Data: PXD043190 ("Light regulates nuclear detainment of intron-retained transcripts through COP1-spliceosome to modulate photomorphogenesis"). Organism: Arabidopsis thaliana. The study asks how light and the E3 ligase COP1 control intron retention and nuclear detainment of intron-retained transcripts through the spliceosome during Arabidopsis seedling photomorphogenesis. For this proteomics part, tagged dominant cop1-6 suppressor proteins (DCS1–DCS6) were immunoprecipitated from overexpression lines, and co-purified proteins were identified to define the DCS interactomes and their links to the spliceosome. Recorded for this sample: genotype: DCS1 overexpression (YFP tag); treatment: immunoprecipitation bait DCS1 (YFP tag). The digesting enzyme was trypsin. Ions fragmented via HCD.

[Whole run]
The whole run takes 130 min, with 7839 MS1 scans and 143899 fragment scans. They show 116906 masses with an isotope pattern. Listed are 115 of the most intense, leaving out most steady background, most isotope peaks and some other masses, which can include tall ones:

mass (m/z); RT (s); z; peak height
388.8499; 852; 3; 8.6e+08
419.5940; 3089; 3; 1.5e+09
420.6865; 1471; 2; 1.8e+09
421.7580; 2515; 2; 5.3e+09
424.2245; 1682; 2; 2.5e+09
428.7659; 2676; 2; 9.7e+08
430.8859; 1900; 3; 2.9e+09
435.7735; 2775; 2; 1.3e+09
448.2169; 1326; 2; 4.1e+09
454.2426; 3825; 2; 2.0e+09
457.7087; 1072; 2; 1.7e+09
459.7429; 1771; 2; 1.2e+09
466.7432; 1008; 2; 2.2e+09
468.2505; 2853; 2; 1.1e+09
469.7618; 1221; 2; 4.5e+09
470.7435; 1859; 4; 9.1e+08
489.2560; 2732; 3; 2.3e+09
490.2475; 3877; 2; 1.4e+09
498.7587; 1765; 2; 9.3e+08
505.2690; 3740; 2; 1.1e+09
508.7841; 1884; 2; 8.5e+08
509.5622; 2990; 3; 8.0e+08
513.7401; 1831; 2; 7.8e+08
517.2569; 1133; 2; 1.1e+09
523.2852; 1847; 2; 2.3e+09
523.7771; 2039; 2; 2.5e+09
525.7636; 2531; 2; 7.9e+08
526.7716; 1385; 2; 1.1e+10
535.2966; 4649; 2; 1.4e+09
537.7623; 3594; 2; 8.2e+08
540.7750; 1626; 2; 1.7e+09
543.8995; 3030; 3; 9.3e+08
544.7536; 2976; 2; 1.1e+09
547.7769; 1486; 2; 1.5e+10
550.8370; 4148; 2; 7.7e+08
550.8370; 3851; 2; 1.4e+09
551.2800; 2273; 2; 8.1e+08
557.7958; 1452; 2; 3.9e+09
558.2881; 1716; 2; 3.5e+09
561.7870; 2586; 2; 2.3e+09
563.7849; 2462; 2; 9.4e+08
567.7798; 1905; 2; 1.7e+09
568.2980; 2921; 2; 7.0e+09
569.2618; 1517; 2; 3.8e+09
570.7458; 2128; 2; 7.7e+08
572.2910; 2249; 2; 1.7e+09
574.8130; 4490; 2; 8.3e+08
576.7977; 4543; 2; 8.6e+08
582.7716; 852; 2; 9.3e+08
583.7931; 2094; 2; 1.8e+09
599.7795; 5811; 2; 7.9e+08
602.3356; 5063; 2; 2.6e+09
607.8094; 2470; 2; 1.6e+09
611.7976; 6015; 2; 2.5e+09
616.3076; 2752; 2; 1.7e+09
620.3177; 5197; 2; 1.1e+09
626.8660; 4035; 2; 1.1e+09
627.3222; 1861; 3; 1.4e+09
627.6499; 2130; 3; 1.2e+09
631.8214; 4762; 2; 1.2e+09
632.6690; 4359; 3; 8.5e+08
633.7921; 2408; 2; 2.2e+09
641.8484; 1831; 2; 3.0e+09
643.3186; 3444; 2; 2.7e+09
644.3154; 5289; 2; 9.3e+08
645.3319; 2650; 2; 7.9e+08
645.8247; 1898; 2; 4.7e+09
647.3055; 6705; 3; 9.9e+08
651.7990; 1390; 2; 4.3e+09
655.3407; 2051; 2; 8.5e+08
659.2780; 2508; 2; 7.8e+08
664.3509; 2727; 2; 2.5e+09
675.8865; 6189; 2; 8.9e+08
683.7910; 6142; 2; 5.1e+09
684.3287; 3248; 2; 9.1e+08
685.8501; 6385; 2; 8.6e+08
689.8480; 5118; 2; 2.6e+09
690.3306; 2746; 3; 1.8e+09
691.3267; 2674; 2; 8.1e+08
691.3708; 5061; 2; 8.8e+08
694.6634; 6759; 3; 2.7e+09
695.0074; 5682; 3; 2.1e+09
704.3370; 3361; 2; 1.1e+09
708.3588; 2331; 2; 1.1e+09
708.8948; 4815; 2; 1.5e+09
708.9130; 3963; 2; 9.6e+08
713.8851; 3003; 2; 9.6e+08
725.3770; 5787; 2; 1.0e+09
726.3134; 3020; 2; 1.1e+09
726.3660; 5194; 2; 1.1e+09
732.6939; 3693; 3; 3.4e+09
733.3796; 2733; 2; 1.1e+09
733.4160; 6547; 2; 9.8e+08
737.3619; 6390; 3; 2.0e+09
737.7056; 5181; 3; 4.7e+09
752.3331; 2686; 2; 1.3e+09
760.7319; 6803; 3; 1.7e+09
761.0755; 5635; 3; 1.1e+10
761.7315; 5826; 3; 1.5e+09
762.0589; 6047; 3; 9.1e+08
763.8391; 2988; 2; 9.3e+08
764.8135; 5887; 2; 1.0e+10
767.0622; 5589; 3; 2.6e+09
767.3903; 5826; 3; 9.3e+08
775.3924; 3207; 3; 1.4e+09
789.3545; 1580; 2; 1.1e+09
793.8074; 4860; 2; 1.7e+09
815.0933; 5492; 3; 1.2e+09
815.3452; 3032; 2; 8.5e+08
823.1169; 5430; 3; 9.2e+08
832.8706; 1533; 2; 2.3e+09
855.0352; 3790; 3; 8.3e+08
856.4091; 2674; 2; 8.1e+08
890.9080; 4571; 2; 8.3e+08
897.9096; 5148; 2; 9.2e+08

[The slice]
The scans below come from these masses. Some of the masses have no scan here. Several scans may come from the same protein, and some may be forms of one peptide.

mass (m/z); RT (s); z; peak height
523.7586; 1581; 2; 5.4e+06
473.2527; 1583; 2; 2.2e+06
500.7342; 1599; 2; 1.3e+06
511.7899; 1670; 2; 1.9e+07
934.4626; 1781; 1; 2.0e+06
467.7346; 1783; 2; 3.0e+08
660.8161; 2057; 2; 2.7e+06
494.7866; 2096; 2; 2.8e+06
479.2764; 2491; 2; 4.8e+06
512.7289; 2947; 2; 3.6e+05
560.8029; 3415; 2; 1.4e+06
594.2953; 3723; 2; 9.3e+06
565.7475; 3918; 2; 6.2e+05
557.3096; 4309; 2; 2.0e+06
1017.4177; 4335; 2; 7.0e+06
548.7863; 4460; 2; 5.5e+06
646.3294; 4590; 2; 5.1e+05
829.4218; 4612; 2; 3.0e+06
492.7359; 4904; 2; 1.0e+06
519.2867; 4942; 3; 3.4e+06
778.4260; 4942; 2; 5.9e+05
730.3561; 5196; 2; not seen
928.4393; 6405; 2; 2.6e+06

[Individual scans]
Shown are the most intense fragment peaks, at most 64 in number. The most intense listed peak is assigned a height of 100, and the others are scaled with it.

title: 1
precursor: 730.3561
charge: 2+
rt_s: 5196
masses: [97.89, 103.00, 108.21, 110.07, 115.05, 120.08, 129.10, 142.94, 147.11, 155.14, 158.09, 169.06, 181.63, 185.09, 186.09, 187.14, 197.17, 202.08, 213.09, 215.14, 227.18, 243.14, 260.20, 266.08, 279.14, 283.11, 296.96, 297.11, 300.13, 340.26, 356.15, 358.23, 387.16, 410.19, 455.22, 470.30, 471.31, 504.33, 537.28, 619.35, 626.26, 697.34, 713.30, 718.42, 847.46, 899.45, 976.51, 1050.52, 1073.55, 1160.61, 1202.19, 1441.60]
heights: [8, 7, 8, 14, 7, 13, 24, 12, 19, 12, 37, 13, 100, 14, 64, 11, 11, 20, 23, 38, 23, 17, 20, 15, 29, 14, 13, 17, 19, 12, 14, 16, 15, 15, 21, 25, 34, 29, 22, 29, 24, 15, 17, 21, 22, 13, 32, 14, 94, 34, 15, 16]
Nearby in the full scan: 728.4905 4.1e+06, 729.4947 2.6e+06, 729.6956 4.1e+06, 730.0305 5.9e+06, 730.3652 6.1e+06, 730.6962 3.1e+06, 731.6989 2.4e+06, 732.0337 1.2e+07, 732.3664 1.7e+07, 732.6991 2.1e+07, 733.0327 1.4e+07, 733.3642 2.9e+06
Proposed peptide: NANSPEEVLEMVK
Chance of being right: 0.99
Also possible: nothing close
Source protein: Eukaryotic translation initiation factor 3 subunit M (At5g15610, Q9LF21)
Peak identities:
129.10 y1-H2O
147.11 y1
158.09 a2
169.06 b2-NH3
186.09 b2
283.11 b3-NH3
300.13 b3
356.15 internal-PEE
387.16 b4
455.22 internal-PEEV
537.28 y9++
619.35 y5
697.34 internal-PEEVLE
718.42 y6
847.46 y7
976.51 y8
1073.55 y9
1160.61 y10

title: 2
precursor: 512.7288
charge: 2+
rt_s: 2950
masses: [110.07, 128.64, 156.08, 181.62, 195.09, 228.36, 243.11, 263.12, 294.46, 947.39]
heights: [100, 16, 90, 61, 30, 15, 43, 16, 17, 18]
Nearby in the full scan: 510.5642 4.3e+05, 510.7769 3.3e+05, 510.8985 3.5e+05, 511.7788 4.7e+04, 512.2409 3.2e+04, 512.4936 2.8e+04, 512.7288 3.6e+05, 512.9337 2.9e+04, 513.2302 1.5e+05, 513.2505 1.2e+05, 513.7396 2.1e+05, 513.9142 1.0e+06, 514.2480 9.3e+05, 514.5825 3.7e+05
Proposed peptide: HGLDDLMSH
Chance of being right: 0.80
Also possible: other (0.20)
Source protein: Pantothenate kinase 2 (PANK2, Q8L5Y9), if the peptide is right
Peak identities:
110.07 Imm-H
156.08 y1
195.09 b2
243.11 y2

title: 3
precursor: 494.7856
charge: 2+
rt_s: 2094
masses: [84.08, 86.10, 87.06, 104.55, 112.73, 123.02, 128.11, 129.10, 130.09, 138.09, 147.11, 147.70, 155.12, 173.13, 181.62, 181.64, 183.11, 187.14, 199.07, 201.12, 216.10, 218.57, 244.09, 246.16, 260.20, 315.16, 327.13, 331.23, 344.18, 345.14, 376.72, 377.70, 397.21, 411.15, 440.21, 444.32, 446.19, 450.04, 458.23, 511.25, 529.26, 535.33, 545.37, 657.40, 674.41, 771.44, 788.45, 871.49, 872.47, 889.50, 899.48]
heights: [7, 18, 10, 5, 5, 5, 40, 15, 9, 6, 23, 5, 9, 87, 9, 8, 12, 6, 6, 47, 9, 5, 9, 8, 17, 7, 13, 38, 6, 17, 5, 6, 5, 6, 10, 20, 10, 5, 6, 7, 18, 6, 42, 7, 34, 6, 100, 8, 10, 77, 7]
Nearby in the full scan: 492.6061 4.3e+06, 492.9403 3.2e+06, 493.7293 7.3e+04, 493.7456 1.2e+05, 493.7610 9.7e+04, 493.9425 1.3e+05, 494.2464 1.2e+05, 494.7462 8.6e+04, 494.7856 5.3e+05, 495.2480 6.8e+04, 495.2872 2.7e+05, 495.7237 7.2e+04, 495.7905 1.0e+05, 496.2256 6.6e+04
Proposed peptide: VTNETIALK
Chance of being right: 0.99
Also possible: nothing close
Source protein: Cyclin-dependent kinase A-1 (CDKA-1, P24100)
Peak identities:
84.08 Imm-K-NH3
86.10 Imm-L/I
87.06 Imm-N
129.10 y1-H2O
130.09 y1-NH3
147.11 y1
173.13 a2
183.11 b2-H2O
201.12 b2
216.10 internal-TN
244.09 internal-NE
260.20 y2
315.16 b3
327.13 internal-TNE-H2O
331.23 y3
344.18 internal-ETI
345.14 internal-TNE
444.32 y4
446.19 internal-TNET
545.37 y5
674.41 y6
788.45 y7
871.49 y8-H2O
872.47 y8-NH3
889.50 y8

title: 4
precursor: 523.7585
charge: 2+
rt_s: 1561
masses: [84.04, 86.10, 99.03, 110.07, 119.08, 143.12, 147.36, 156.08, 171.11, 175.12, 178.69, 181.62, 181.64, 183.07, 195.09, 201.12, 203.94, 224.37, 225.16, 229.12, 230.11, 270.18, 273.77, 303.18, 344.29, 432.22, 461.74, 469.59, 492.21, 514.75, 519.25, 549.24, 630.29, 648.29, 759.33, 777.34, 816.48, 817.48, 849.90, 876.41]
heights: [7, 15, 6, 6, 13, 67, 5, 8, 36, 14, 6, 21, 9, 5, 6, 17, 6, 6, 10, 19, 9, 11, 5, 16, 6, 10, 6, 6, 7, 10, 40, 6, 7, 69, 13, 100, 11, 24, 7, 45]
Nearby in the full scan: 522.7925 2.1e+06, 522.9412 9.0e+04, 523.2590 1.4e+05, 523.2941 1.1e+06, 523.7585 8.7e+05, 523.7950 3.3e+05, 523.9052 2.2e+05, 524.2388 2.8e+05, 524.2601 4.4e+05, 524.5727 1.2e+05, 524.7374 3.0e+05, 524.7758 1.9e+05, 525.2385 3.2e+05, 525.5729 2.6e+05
Proposed peptide: GLVEESEGAR
Chance of being right: 0.99
Also possible: nothing close
Source protein: Arginine--tRNA ligase, chloroplastic/mitochondrial (EMB1027, O23247)
Peak identities:
84.04 Imm-E-H2O
86.10 Imm-L/I
143.12 a2
171.11 b2
175.12 y1
201.12 internal-VE-CO
229.12 internal-VE
270.18 b3
303.18 y3
432.22 y4
514.75 prec-H2O++
519.25 y5
648.29 y6
759.33 y7-H2O
777.34 y7
876.41 y8

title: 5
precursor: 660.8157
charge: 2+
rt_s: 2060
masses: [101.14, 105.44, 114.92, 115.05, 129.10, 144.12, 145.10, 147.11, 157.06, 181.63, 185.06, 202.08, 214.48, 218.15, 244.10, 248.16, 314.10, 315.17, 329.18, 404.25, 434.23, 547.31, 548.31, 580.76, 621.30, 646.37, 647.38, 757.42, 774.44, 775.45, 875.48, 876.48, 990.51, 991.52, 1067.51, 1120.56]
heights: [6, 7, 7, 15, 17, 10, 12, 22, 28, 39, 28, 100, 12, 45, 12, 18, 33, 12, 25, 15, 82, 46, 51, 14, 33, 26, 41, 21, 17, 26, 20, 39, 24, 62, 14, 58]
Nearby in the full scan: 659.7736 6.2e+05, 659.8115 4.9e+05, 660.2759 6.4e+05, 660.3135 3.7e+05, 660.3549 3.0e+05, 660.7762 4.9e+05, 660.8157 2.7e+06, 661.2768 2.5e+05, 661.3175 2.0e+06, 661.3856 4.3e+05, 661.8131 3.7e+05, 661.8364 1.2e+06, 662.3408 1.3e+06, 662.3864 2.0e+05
Proposed peptide: SNEDTQVLSEAK
Chance of being right: 0.99
Also possible: nothing close
Source protein: Eukaryotic translation initiation factor 3 subunit M (At5g15610, Q9LF21)
Peak identities:
129.10 y1-H2O
147.11 y1
185.06 b2-NH3
202.08 b2
218.15 y2
314.10 b3-NH3
329.18 y3-H2O
434.23 y4
547.31 y5
646.37 y6
774.44 y7
875.48 y8
990.51 y9

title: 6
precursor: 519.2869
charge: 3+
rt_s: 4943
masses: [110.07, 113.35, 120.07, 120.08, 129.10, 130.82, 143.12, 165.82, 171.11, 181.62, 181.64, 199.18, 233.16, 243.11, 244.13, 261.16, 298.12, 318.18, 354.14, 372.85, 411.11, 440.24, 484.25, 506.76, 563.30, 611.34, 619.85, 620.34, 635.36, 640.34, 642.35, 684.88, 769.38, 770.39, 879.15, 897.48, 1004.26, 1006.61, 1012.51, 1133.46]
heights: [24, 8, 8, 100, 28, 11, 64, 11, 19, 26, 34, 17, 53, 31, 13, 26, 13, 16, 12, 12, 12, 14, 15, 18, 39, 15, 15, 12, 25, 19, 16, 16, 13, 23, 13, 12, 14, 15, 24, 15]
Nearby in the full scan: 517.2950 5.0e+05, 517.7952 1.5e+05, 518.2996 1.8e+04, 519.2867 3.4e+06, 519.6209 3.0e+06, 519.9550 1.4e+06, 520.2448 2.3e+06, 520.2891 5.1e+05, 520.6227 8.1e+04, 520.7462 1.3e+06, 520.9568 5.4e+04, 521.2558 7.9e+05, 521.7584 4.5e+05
Proposed peptide: GLFIIDKEGVIQHS
Chance of being right: 0.99
Also possible: nothing close
Source protein: 2-Cys peroxiredoxin BAS1, chloroplastic (BAS1, Q96291) (or a close relative)
Peak identities:
110.07 Imm-H
120.08 Imm-F
143.12 a2
171.11 b2
233.16 internal-LF-CO
243.11 y2
244.13 internal-DK
261.16 internal-LF
318.18 b3
354.14 y3-NH3
440.24 y8-H2O++
484.25 y4
506.76 y9++
563.30 y10++
619.85 y11++
640.34 y6
769.38 y7
897.48 y8
1012.51 y9

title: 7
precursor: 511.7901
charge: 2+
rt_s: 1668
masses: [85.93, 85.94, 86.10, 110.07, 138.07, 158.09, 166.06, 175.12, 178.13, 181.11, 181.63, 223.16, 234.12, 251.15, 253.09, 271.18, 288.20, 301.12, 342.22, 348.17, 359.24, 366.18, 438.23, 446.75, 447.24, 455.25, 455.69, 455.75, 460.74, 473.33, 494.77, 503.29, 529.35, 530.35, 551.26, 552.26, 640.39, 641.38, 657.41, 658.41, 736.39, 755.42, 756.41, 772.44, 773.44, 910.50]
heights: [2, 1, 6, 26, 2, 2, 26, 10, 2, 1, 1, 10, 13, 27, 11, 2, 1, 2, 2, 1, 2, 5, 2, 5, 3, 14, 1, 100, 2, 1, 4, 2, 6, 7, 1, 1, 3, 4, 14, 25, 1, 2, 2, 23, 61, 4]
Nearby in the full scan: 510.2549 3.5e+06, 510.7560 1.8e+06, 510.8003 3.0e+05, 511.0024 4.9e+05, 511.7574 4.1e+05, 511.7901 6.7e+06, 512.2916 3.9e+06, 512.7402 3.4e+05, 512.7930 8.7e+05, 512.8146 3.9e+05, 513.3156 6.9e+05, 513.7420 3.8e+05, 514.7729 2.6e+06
Proposed peptide: IHDQGIALR
Chance of being right: 0.99
Also possible: nothing close
Source protein: 2-Cys peroxiredoxin BAS1, chloroplastic (BAS1, Q96291)
Peak identities:
86.10 Imm-L/I
110.07 Imm-H
158.09 y1-NH3
175.12 y1
223.16 a2
251.15 b2
271.18 y2-NH3
288.20 y2
301.12 internal-DQG
342.22 y3-NH3
348.17 b3-H2O
359.24 y3
366.18 b3
455.25 y8++
529.35 y5
551.26 b5
640.39 y6-NH3
657.41 y6
772.44 y7

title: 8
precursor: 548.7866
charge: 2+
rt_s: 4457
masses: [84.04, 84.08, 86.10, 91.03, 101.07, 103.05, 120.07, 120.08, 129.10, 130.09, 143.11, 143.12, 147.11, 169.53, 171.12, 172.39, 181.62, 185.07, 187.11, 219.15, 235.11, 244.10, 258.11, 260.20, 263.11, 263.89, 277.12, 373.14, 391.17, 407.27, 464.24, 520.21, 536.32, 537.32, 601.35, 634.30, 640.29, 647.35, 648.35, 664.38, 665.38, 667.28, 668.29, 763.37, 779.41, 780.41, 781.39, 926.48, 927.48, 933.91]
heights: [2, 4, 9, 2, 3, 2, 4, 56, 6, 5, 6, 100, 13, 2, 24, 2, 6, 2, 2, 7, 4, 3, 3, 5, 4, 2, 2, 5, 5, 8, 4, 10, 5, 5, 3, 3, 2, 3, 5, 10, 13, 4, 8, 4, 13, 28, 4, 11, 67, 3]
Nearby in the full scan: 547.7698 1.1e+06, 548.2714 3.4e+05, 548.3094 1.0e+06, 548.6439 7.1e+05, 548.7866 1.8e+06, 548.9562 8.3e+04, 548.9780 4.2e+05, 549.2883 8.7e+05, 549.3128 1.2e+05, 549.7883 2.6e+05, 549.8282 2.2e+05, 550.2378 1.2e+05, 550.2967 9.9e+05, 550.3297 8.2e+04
Proposed peptide: AVFDQEFIK
Chance of being right: 0.99
Also possible: nothing close
Source protein: 2-Cys peroxiredoxin BAS1, chloroplastic (BAS1, Q96291) (or a close relative)
Peak identities:
84.04 Imm-E-H2O
84.08 Imm-K-NH3
86.10 Imm-L/I
101.07 Imm-Q
120.08 Imm-F
129.10 y1-H2O
130.09 y1-NH3
143.12 a2
147.11 y1
171.12 b2
235.11 internal-FD-CO
244.10 internal-DQ
258.11 internal-QE
260.20 y2
263.11 internal-FD
277.12 internal-EF
373.14 internal-DQE
391.17 internal-FDQ
407.27 y3
520.21 internal-FDQE
536.32 y4
647.35 y5-NH3
664.38 y5
779.41 y6
926.48 y7

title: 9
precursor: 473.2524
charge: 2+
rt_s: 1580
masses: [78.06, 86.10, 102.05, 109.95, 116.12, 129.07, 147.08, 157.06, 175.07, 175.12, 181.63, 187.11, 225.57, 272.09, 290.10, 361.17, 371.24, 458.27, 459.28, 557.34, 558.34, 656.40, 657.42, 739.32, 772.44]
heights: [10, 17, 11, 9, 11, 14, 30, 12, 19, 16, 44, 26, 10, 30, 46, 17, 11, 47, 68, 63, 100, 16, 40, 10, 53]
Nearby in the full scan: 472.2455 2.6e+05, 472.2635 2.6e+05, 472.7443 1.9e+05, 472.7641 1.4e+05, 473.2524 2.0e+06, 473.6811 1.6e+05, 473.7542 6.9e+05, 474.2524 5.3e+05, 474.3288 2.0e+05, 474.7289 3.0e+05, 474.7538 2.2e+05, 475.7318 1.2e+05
Proposed peptide: SSDVVSPVR
Chance of being right: 0.99
Also possible: nothing close
Source protein: Heterodimeric geranylgeranyl pyrophosphate synthase large subunit 1, chloroplastic (GGPPS1, P34802)
Peak identities:
147.08 a2
157.06 b2-H2O
175.07 b2
175.12 y1
272.09 b3-H2O
290.10 b3
371.24 y3
458.27 y4
557.34 y5
656.40 y6

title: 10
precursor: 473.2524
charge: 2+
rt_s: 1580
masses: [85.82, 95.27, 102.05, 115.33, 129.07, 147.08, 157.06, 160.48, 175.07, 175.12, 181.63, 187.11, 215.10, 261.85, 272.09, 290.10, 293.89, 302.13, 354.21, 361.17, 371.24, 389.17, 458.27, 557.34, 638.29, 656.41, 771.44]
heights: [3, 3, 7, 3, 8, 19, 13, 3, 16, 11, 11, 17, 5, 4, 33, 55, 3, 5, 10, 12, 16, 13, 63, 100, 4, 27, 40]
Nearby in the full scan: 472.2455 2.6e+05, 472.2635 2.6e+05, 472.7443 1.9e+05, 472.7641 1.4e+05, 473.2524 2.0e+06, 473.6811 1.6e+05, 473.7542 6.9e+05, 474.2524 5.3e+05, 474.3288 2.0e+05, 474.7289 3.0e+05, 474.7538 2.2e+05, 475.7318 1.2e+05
Same precursor as scan 9 and at about the same time. The peaks in common include scan 9's b2, b3, y1, y3, y4, y5 and y6.
Proposed peptide: SSDVVSPVR
Chance of being right: 0.99
Also possible: nothing close
Source protein: Heterodimeric geranylgeranyl pyrophosphate synthase large subunit 1, chloroplastic (GGPPS1, P34802)
Peak identities:
147.08 a2
157.06 b2-H2O
175.07 b2
175.12 y1
187.11 internal-VS
215.10 internal-DV
272.09 b3-H2O
290.10 b3
302.13 internal-SDV
354.21 y3-NH3
361.17 a4
371.24 y3
389.17 b4
458.27 y4
557.34 y5
656.41 y6
771.44 y7

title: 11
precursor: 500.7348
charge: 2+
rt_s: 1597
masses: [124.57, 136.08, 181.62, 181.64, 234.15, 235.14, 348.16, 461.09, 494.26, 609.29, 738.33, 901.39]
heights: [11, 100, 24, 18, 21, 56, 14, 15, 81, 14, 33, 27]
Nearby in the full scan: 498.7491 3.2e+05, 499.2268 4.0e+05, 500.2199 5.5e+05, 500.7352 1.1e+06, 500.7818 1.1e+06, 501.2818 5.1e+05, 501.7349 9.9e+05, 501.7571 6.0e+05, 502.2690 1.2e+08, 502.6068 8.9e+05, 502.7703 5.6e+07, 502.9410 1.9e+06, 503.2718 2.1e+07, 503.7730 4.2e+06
Proposed peptide: VYEDPYSK
Chance of being right: 0.99
Also possible: nothing close
Source protein: NAD-dependent epimerase/dehydratase domain-containing protein (At5g58490, A0A178UP34)
Peak identities:
136.08 Imm-Y
234.15 y2
235.14 a2
348.16 internal-PYS
494.26 y4
609.29 y5
738.33 y6
901.39 y7

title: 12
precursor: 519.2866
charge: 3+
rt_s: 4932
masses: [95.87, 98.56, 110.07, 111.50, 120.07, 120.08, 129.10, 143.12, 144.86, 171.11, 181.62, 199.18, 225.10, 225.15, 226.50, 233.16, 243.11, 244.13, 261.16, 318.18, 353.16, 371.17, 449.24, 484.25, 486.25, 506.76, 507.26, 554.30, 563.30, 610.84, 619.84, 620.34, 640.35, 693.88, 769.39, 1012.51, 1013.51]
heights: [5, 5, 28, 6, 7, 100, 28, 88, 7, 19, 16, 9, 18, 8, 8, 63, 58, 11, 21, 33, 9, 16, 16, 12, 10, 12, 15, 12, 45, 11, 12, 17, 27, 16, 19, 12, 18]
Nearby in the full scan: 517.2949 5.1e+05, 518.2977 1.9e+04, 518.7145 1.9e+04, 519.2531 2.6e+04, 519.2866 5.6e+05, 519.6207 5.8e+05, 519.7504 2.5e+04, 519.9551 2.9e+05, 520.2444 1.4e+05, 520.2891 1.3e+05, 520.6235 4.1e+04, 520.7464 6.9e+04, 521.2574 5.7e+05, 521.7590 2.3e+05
The same precursor as scan 6 and at about the same time. The peaks in common include that scan's y2, y4, y6, y7, y9, y9++, y10++ and y11++.
Proposed peptide: GLFIIDKEGVIQHS
Chance of being right: 0.99
Also possible: nothing close
Source protein: 2-Cys peroxiredoxin BAS1, chloroplastic (BAS1, Q96291) (or a close relative)
Peak identities:
110.07 Imm-H
120.08 Imm-F
143.12 a2
171.11 b2
225.10 y2-H2O
233.16 internal-LF-CO
243.11 y2
244.13 internal-DK
261.16 internal-LF
318.18 b3
353.16 y3-H2O
371.17 y3
449.24 y8++
484.25 y4
486.25 internal-IDKE
506.76 y9++
507.26 y9++ isotope
554.30 y10-H2O++
563.30 y10++
610.84 y11-H2O++
619.84 y11++
620.34 y11++ isotope
640.35 y6
769.39 y7
1012.51 y9

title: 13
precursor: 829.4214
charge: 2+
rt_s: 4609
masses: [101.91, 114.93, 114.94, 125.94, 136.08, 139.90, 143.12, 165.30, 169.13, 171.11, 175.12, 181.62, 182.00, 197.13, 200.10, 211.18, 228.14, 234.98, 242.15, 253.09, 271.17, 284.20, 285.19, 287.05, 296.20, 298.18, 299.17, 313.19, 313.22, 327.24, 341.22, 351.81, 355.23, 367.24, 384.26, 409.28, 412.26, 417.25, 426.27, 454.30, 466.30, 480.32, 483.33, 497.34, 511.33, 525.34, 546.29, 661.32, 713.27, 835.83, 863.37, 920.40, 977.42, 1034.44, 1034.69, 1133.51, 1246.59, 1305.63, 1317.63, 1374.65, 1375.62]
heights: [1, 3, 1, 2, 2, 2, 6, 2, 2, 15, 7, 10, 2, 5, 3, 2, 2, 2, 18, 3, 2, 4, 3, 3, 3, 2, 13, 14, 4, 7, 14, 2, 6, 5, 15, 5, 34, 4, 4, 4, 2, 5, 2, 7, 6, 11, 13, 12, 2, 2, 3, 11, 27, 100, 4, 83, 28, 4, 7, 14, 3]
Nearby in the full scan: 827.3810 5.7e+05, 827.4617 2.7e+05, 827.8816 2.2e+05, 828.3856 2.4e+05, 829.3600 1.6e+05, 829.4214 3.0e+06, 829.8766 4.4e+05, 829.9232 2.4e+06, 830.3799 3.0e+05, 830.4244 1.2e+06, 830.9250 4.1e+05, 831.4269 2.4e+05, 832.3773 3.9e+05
Proposed peptide: AVLGAIVGGGSDDEIER
Chance of being right: 0.99
Also possible: nothing close
Source protein: Heterodimeric geranylgeranyl pyrophosphate synthase large subunit 1, chloroplastic (GGPPS1, P34802)
Peak identities:
143.12 a2
171.11 b2
175.12 y1
242.15 internal-LGA
284.20 b3
313.22 a4
341.22 b4
355.23 internal-LGAI
384.26 a5
412.26 b5
417.25 y3
497.34 a6
525.34 b6
546.29 y4
661.32 y5
863.37 y7
920.40 y8
977.42 y9
1034.44 y10
1133.51 y11
1246.59 y12
1317.63 y13
1374.65 y14

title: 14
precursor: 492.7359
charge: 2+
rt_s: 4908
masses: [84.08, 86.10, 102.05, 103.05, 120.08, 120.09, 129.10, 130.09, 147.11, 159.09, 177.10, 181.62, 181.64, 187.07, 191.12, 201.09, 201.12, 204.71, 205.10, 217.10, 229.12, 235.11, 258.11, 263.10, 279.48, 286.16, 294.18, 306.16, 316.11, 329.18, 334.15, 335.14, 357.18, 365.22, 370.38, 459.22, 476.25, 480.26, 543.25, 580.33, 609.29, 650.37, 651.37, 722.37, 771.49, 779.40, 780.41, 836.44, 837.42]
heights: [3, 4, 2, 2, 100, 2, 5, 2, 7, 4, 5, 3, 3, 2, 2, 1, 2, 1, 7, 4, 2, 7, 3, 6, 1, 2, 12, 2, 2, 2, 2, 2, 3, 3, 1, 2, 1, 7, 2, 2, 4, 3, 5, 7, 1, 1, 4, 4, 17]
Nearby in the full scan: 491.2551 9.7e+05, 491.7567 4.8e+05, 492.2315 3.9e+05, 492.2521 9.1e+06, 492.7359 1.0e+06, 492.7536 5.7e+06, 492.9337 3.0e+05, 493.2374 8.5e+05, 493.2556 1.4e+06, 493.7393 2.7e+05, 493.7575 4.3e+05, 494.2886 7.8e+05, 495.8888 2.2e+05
Proposed peptide: FDLDEAFK
Chance of being right: 0.80
Also possible: other (0.20)
Source protein: Arginine--tRNA ligase, chloroplastic/mitochondrial (EMB1027, O23247), if the peptide is right
Peak identities:
84.08 Imm-K-NH3
86.10 Imm-L/I
102.05 Imm-E
120.08 Imm-F
129.10 y1-H2O
130.09 y1-NH3
147.11 y1
201.09 internal-EA
201.12 internal-DL-CO
229.12 internal-DL
235.11 a2
263.10 b2
294.18 y2
316.11 internal-DEA
365.22 y3
476.25 y4-H2O
609.29 y5
722.37 y6

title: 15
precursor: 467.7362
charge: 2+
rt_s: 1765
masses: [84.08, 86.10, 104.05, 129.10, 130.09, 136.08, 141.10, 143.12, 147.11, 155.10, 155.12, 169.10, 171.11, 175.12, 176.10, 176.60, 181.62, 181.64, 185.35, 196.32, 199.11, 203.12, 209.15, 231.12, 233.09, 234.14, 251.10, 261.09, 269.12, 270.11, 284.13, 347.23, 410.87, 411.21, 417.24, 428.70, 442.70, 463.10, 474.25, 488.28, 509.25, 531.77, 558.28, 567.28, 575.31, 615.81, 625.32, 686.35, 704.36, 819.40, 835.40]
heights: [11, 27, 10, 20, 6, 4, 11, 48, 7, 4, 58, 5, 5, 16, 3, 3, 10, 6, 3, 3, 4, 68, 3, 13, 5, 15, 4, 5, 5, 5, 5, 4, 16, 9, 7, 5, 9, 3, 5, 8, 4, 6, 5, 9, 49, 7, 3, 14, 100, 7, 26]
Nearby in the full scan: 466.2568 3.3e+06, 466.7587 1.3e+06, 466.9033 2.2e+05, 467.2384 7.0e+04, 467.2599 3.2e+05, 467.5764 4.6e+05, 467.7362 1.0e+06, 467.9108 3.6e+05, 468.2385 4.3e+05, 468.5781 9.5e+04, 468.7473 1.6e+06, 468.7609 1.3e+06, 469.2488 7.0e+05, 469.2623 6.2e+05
Proposed peptide: VMESALER
Chance of being right: 0.99
Also possible: nothing close
Source protein: Tetratricopeptide repeat (TPR)-like superfamily protein (TRAPPC12, O65669)
Peak identities:
86.10 Imm-L/I
104.05 Imm-M
175.12 y1
203.12 a2
231.12 b2
233.09 internal-ME-CO
261.09 internal-ME
417.24 y3
488.28 y4
558.28 y5-NH3
575.31 y5
686.35 y6-H2O
704.36 y6
835.40 y7

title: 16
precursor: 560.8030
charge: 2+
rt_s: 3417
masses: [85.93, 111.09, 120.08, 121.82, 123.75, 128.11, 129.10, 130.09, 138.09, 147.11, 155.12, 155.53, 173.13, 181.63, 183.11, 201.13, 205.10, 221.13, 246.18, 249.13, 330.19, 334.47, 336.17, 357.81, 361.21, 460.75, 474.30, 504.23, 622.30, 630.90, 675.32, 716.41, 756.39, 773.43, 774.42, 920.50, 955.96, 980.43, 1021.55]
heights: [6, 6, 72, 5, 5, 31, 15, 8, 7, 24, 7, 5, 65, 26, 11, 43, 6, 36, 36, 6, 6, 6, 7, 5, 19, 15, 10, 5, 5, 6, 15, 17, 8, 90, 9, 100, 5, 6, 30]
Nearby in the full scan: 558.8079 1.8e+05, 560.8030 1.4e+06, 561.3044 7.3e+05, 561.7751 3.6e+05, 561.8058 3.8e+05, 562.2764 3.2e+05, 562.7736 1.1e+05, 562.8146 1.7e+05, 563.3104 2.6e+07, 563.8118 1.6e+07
Proposed peptide: VTFGNQLDVK
Chance of being right: 0.99
Also possible: nothing close
Source protein: Probable voltage-gated potassium channel subunit beta (KAB1, O23016)
Peak identities:
120.08 Imm-F
129.10 y1-H2O
130.09 y1-NH3
147.11 y1
173.13 a2
183.11 b2-H2O
201.13 b2
205.10 internal-FG
221.13 internal-TF-CO
246.18 y2
249.13 internal-TF
330.19 b3-H2O
361.21 y3
460.75 y8++
474.30 y4
716.41 y6
756.39 y7-NH3
773.43 y7
920.50 y8
1021.55 y9

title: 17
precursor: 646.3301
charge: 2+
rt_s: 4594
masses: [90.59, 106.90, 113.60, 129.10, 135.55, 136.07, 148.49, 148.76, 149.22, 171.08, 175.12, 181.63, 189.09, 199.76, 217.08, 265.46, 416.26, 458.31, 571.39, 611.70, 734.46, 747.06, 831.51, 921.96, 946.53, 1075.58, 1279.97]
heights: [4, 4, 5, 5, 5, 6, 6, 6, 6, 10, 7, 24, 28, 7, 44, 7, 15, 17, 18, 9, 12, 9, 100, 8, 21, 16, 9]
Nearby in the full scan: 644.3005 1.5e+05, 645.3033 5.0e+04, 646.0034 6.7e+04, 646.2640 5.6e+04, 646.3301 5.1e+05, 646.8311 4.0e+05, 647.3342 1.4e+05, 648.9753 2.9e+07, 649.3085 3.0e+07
Proposed peptide: SEEDPYLAIVR
Chance of being right: 0.99
Also possible: nothing close
Source protein: Eukaryotic translation initiation factor 3 subunit M (At5g15610, Q9LF21)
Peak identities:
136.07 Imm-Y
175.12 y1
189.09 a2
217.08 b2
416.26 y7++
458.31 y4
571.39 y5
734.46 y6
831.51 y7
946.53 y8
1075.58 y9

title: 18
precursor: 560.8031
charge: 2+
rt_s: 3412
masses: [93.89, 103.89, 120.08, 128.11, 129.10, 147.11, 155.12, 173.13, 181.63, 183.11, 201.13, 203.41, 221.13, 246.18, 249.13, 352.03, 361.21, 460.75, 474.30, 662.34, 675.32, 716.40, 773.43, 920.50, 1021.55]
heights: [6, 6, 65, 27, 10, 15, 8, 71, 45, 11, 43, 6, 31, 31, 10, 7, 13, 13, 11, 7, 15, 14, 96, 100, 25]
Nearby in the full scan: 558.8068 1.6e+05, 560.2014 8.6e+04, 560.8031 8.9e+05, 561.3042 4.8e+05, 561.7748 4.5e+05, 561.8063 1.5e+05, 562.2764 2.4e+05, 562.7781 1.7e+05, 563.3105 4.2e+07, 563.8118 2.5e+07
Same precursor as scan 16 and at about the same time. The peaks in common include that scan's y2, y3, y4, y6, y7, y8, y8++ and y9.
Proposed peptide: VTFGNQLDVK
Chance of being right: 0.99
Also possible: nothing close
Source protein: Probable voltage-gated potassium channel subunit beta (KAB1, O23016)
Peak identities:
120.08 Imm-F
129.10 y1-H2O
147.11 y1
173.13 a2
183.11 b2-H2O
201.13 b2
221.13 internal-TF-CO
246.18 y2
249.13 internal-TF
361.21 y3
460.75 y8++
474.30 y4
716.40 y6
773.43 y7
920.50 y8
1021.55 y9

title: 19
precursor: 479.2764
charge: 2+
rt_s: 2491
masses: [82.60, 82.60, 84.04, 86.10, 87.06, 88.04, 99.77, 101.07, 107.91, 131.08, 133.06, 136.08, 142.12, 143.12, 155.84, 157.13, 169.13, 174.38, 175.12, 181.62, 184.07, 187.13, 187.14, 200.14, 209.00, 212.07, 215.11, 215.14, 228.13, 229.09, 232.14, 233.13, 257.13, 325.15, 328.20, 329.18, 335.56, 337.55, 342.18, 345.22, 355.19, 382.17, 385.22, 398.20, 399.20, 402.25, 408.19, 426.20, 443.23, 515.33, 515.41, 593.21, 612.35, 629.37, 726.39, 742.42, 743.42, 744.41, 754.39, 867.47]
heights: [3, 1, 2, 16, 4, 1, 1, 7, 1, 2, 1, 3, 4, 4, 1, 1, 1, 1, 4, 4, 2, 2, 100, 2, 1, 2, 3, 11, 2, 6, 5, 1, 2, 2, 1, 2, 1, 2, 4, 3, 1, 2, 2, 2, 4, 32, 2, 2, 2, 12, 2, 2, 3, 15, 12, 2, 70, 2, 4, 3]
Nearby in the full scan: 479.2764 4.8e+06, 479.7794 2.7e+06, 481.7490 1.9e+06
Proposed peptide: TINNLGIGR
Chance of being right: 0.99
Also possible: nothing close
Source protein: 2-Cys peroxiredoxin BAS1, chloroplastic (BAS1, Q96291) (or a close relative)
Peak identities:
86.10 Imm-L/I
87.06 Imm-N
175.12 y1
187.14 a2
200.14 internal-IN-CO
215.11 y2-NH3
215.14 b2
228.13 internal-IN
229.09 internal-NN
232.14 y2
328.20 y3-NH3
329.18 b3
342.18 internal-INN
345.22 y3
385.22 y4-NH3
399.20 internal-NNLG
402.25 y4
426.20 b4-NH3
443.23 b4
515.33 y5
612.35 y6-NH3
629.37 y6
726.39 y7-NH3
743.42 y7

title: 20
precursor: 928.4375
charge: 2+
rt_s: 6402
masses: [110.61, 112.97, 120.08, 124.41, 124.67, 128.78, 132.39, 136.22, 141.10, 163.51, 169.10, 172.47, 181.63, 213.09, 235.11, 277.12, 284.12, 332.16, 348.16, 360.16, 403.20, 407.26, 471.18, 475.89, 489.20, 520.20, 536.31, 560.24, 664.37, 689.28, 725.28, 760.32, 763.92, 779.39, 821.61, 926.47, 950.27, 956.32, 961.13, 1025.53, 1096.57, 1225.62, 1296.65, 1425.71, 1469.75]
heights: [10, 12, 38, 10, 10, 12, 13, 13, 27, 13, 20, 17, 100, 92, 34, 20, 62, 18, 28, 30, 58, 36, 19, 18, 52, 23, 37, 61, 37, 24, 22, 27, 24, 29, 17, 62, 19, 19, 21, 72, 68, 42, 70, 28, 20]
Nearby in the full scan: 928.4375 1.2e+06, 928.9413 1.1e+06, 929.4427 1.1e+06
Against scan 8, this peptide measures about 759.30 Da heavier. Shared peaks include that scan's y3, y4, y5, y6 and y7.
Proposed peptide: APDFEAEAVFDQEFIK
Chance of being right: 0.99
Also possible: nothing close
Source protein: 2-Cys peroxiredoxin BAS1, chloroplastic (BAS1, Q96291) (or a close relative)
Peak identities:
120.08 Imm-F
141.10 a2
169.10 b2
213.09 internal-PD
277.12 internal-FE
284.12 b3
348.16 internal-FEA
360.16 internal-PDF
407.26 y3
489.20 internal-PDFE
536.31 y4
560.24 b5
664.37 y5
689.28 internal-PDFEAE
760.32 b7
779.39 y6
926.47 y7
1025.53 y8
1096.57 y9
1225.62 y10
1296.65 y11
1425.71 y12

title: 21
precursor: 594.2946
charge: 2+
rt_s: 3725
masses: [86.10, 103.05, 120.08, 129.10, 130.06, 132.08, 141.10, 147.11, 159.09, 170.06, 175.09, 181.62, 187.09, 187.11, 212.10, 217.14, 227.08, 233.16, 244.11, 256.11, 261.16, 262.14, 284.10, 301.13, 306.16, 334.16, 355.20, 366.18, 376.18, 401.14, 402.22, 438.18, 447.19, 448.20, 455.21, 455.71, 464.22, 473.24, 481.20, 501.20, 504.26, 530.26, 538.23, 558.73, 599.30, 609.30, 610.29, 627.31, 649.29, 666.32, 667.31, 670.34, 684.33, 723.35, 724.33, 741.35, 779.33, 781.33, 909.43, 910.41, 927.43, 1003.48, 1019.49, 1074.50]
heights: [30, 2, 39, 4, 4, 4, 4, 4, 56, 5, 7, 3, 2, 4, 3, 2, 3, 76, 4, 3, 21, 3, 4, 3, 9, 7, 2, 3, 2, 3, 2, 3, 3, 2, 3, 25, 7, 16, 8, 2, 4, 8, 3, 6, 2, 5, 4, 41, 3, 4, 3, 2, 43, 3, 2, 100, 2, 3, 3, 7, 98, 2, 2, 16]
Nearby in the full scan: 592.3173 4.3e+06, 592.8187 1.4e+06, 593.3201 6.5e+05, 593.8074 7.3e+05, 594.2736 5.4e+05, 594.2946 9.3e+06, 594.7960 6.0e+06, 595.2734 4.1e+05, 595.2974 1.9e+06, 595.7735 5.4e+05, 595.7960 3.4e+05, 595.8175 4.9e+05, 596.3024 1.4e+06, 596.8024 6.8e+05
Proposed peptide: IFWGGPGPNDK
Chance of being right: 0.99
Also possible: nothing close
Source protein: Probable voltage-gated potassium channel subunit beta (KAB1, O23016)
Peak identities:
86.10 Imm-L/I
120.08 Imm-F
129.10 y1-H2O
147.11 y1
159.09 Imm-W
212.10 internal-PN
233.16 a2
244.11 internal-WG
261.16 b2
262.14 y2
301.13 internal-WGG
334.16 y7-NH3++
366.18 internal-PGPN
376.18 y3
448.20 internal-FWGG
455.21 y9-H2O++
455.71 y9-NH3++
464.22 y9++
473.24 y4
481.20 internal-PGPND
504.26 b4
530.26 y5
609.30 y6-H2O
610.29 y6-NH3
627.31 y6
666.32 y7-H2O
667.31 y7-NH3
684.33 y7
723.35 y8-H2O
724.33 y8-NH3
741.35 y8
909.43 b9-NH3
910.41 y9-NH3
927.43 y9
1074.50 y10

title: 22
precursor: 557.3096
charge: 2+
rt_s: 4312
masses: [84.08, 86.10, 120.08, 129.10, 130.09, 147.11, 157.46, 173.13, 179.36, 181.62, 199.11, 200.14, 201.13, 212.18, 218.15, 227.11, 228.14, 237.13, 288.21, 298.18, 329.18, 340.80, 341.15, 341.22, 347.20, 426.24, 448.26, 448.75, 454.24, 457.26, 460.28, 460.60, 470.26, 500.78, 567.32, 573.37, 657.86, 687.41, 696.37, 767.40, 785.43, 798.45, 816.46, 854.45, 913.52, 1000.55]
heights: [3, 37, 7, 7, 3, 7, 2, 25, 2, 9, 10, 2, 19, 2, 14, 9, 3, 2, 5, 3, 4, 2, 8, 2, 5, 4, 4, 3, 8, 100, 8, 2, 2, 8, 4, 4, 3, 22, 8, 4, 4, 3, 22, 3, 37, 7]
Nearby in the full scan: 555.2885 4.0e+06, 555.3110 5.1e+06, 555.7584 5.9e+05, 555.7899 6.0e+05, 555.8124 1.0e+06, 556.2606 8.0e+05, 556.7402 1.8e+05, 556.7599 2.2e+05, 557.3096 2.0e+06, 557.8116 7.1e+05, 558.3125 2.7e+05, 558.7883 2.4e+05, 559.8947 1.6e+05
Proposed peptide: ISPENLLEAK
Chance of being right: 0.99
Also possible: nothing close
Source protein: Calmodulin-binding transcription activator 5 (CAMTA5, O23463)
Peak identities:
84.08 Imm-K-NH3
86.10 Imm-L/I
129.10 y1-H2O
130.09 y1-NH3
147.11 y1
173.13 a2
199.11 internal-PE-CO
200.14 y2-H2O
201.13 b2
218.15 y2
227.11 internal-PE
228.14 internal-NL
298.18 b3
329.18 y3-H2O
341.15 internal-PEN
341.22 internal-NLL
347.20 y3
448.26 y8-H2O++
448.75 y8-NH3++
454.24 internal-PENL
457.26 y8++
460.28 y4
500.78 y9++
567.32 internal-PENLL
573.37 y5
687.41 y6
696.37 internal-PENLLE
798.45 y7-H2O
816.46 y7
913.52 y8
1000.55 y9

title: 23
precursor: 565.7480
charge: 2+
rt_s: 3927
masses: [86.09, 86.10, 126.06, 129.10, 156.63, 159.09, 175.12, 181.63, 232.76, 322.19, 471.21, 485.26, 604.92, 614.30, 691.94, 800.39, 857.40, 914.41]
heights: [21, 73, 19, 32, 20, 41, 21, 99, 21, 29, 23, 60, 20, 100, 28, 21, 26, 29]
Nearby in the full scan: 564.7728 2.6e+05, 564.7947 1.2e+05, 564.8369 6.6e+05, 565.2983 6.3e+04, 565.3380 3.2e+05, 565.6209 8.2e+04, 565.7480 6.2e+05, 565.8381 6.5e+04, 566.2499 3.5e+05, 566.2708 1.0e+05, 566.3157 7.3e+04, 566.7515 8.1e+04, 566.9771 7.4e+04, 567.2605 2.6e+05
Proposed peptide: ESGGWEYFR
Chance of being right: 0.99
Also possible: nothing close
Source protein: E3 ubiquitin-protein ligase PRT6 (PRT6, F4KCC2)
Peak identities:
159.09 Imm-W
175.12 y1
322.19 y2
485.26 y3
614.30 y4
800.39 y5
857.40 y6
914.41 y7

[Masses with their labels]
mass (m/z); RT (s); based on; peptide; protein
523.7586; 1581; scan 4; GLVEESEGAR; EMB1027
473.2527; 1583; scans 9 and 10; SSDVVSPVR; GGPPS1
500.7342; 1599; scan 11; VYEDPYSK; NAD-dependent epimerase/dehydratase domain-containing protein (A0A178UP34)
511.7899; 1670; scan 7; IHDQGIALR; BAS1
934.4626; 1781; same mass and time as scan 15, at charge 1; VMESALER; TRAPPC12
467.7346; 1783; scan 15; VMESALER; TRAPPC12
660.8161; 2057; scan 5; SNEDTQVLSEAK; Eukaryotic translation initiation factor 3 subunit M (Q9LF21)
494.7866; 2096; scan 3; VTNETIALK; CDKA-1
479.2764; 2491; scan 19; TINNLGIGR; BAS1 (or a close relative)
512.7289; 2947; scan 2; HGLDDLMSH (uncertain); PANK2, if the peptide is right
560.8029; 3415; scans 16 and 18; VTFGNQLDVK; KAB1
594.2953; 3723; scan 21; IFWGGPGPNDK; KAB1
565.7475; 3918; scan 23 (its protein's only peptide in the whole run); ESGGWEYFR; PRT6 (rests on one peptide)
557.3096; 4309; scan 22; ISPENLLEAK; CAMTA5
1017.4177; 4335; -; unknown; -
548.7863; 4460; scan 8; AVFDQEFIK; BAS1 (or a close relative)
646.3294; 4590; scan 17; SEEDPYLAIVR; Eukaryotic translation initiation factor 3 subunit M (Q9LF21)
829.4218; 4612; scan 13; AVLGAIVGGGSDDEIER; GGPPS1
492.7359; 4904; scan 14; FDLDEAFK (uncertain); EMB1027, if the peptide is right
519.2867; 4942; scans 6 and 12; GLFIIDKEGVIQHS; BAS1 (or a close relative)
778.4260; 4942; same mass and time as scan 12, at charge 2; GLFIIDKEGVIQHS; BAS1 (or a close relative)
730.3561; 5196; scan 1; NANSPEEVLEMVK; Eukaryotic translation initiation factor 3 subunit M (Q9LF21)
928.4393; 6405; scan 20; APDFEAEAVFDQEFIK; BAS1 (or a close relative)

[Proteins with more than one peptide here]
- Scans 1, 5 and 17: 3 peptides of Eukaryotic translation initiation factor 3 subunit M (At5g15610, Q9LF21). These scans cover residues 8-18, 89-101 and 209-220 of its 442 residues.
- Scans 6, 7, 8, 12, 19 and 20: 5 peptides of 2-Cys peroxiredoxin BAS1, chloroplastic (BAS1, Q96291). These scans cover residues 79-94 and 187-218 of its 266 residues. 4 of the peptides could also come from a close relative.
- Scans 9, 10 and 13: 2 peptides of Heterodimeric geranylgeranyl pyrophosphate synthase large subunit 1, chloroplastic (GGPPS1, P34802). These scans cover residues 201-209 and 265-281 of its 371 residues.
- Scans 16, 18 and 21: 2 peptides of Probable voltage-gated potassium channel subunit beta (KAB1, O23016). These scans cover residues 22-31 and 83-93 of its 328 residues.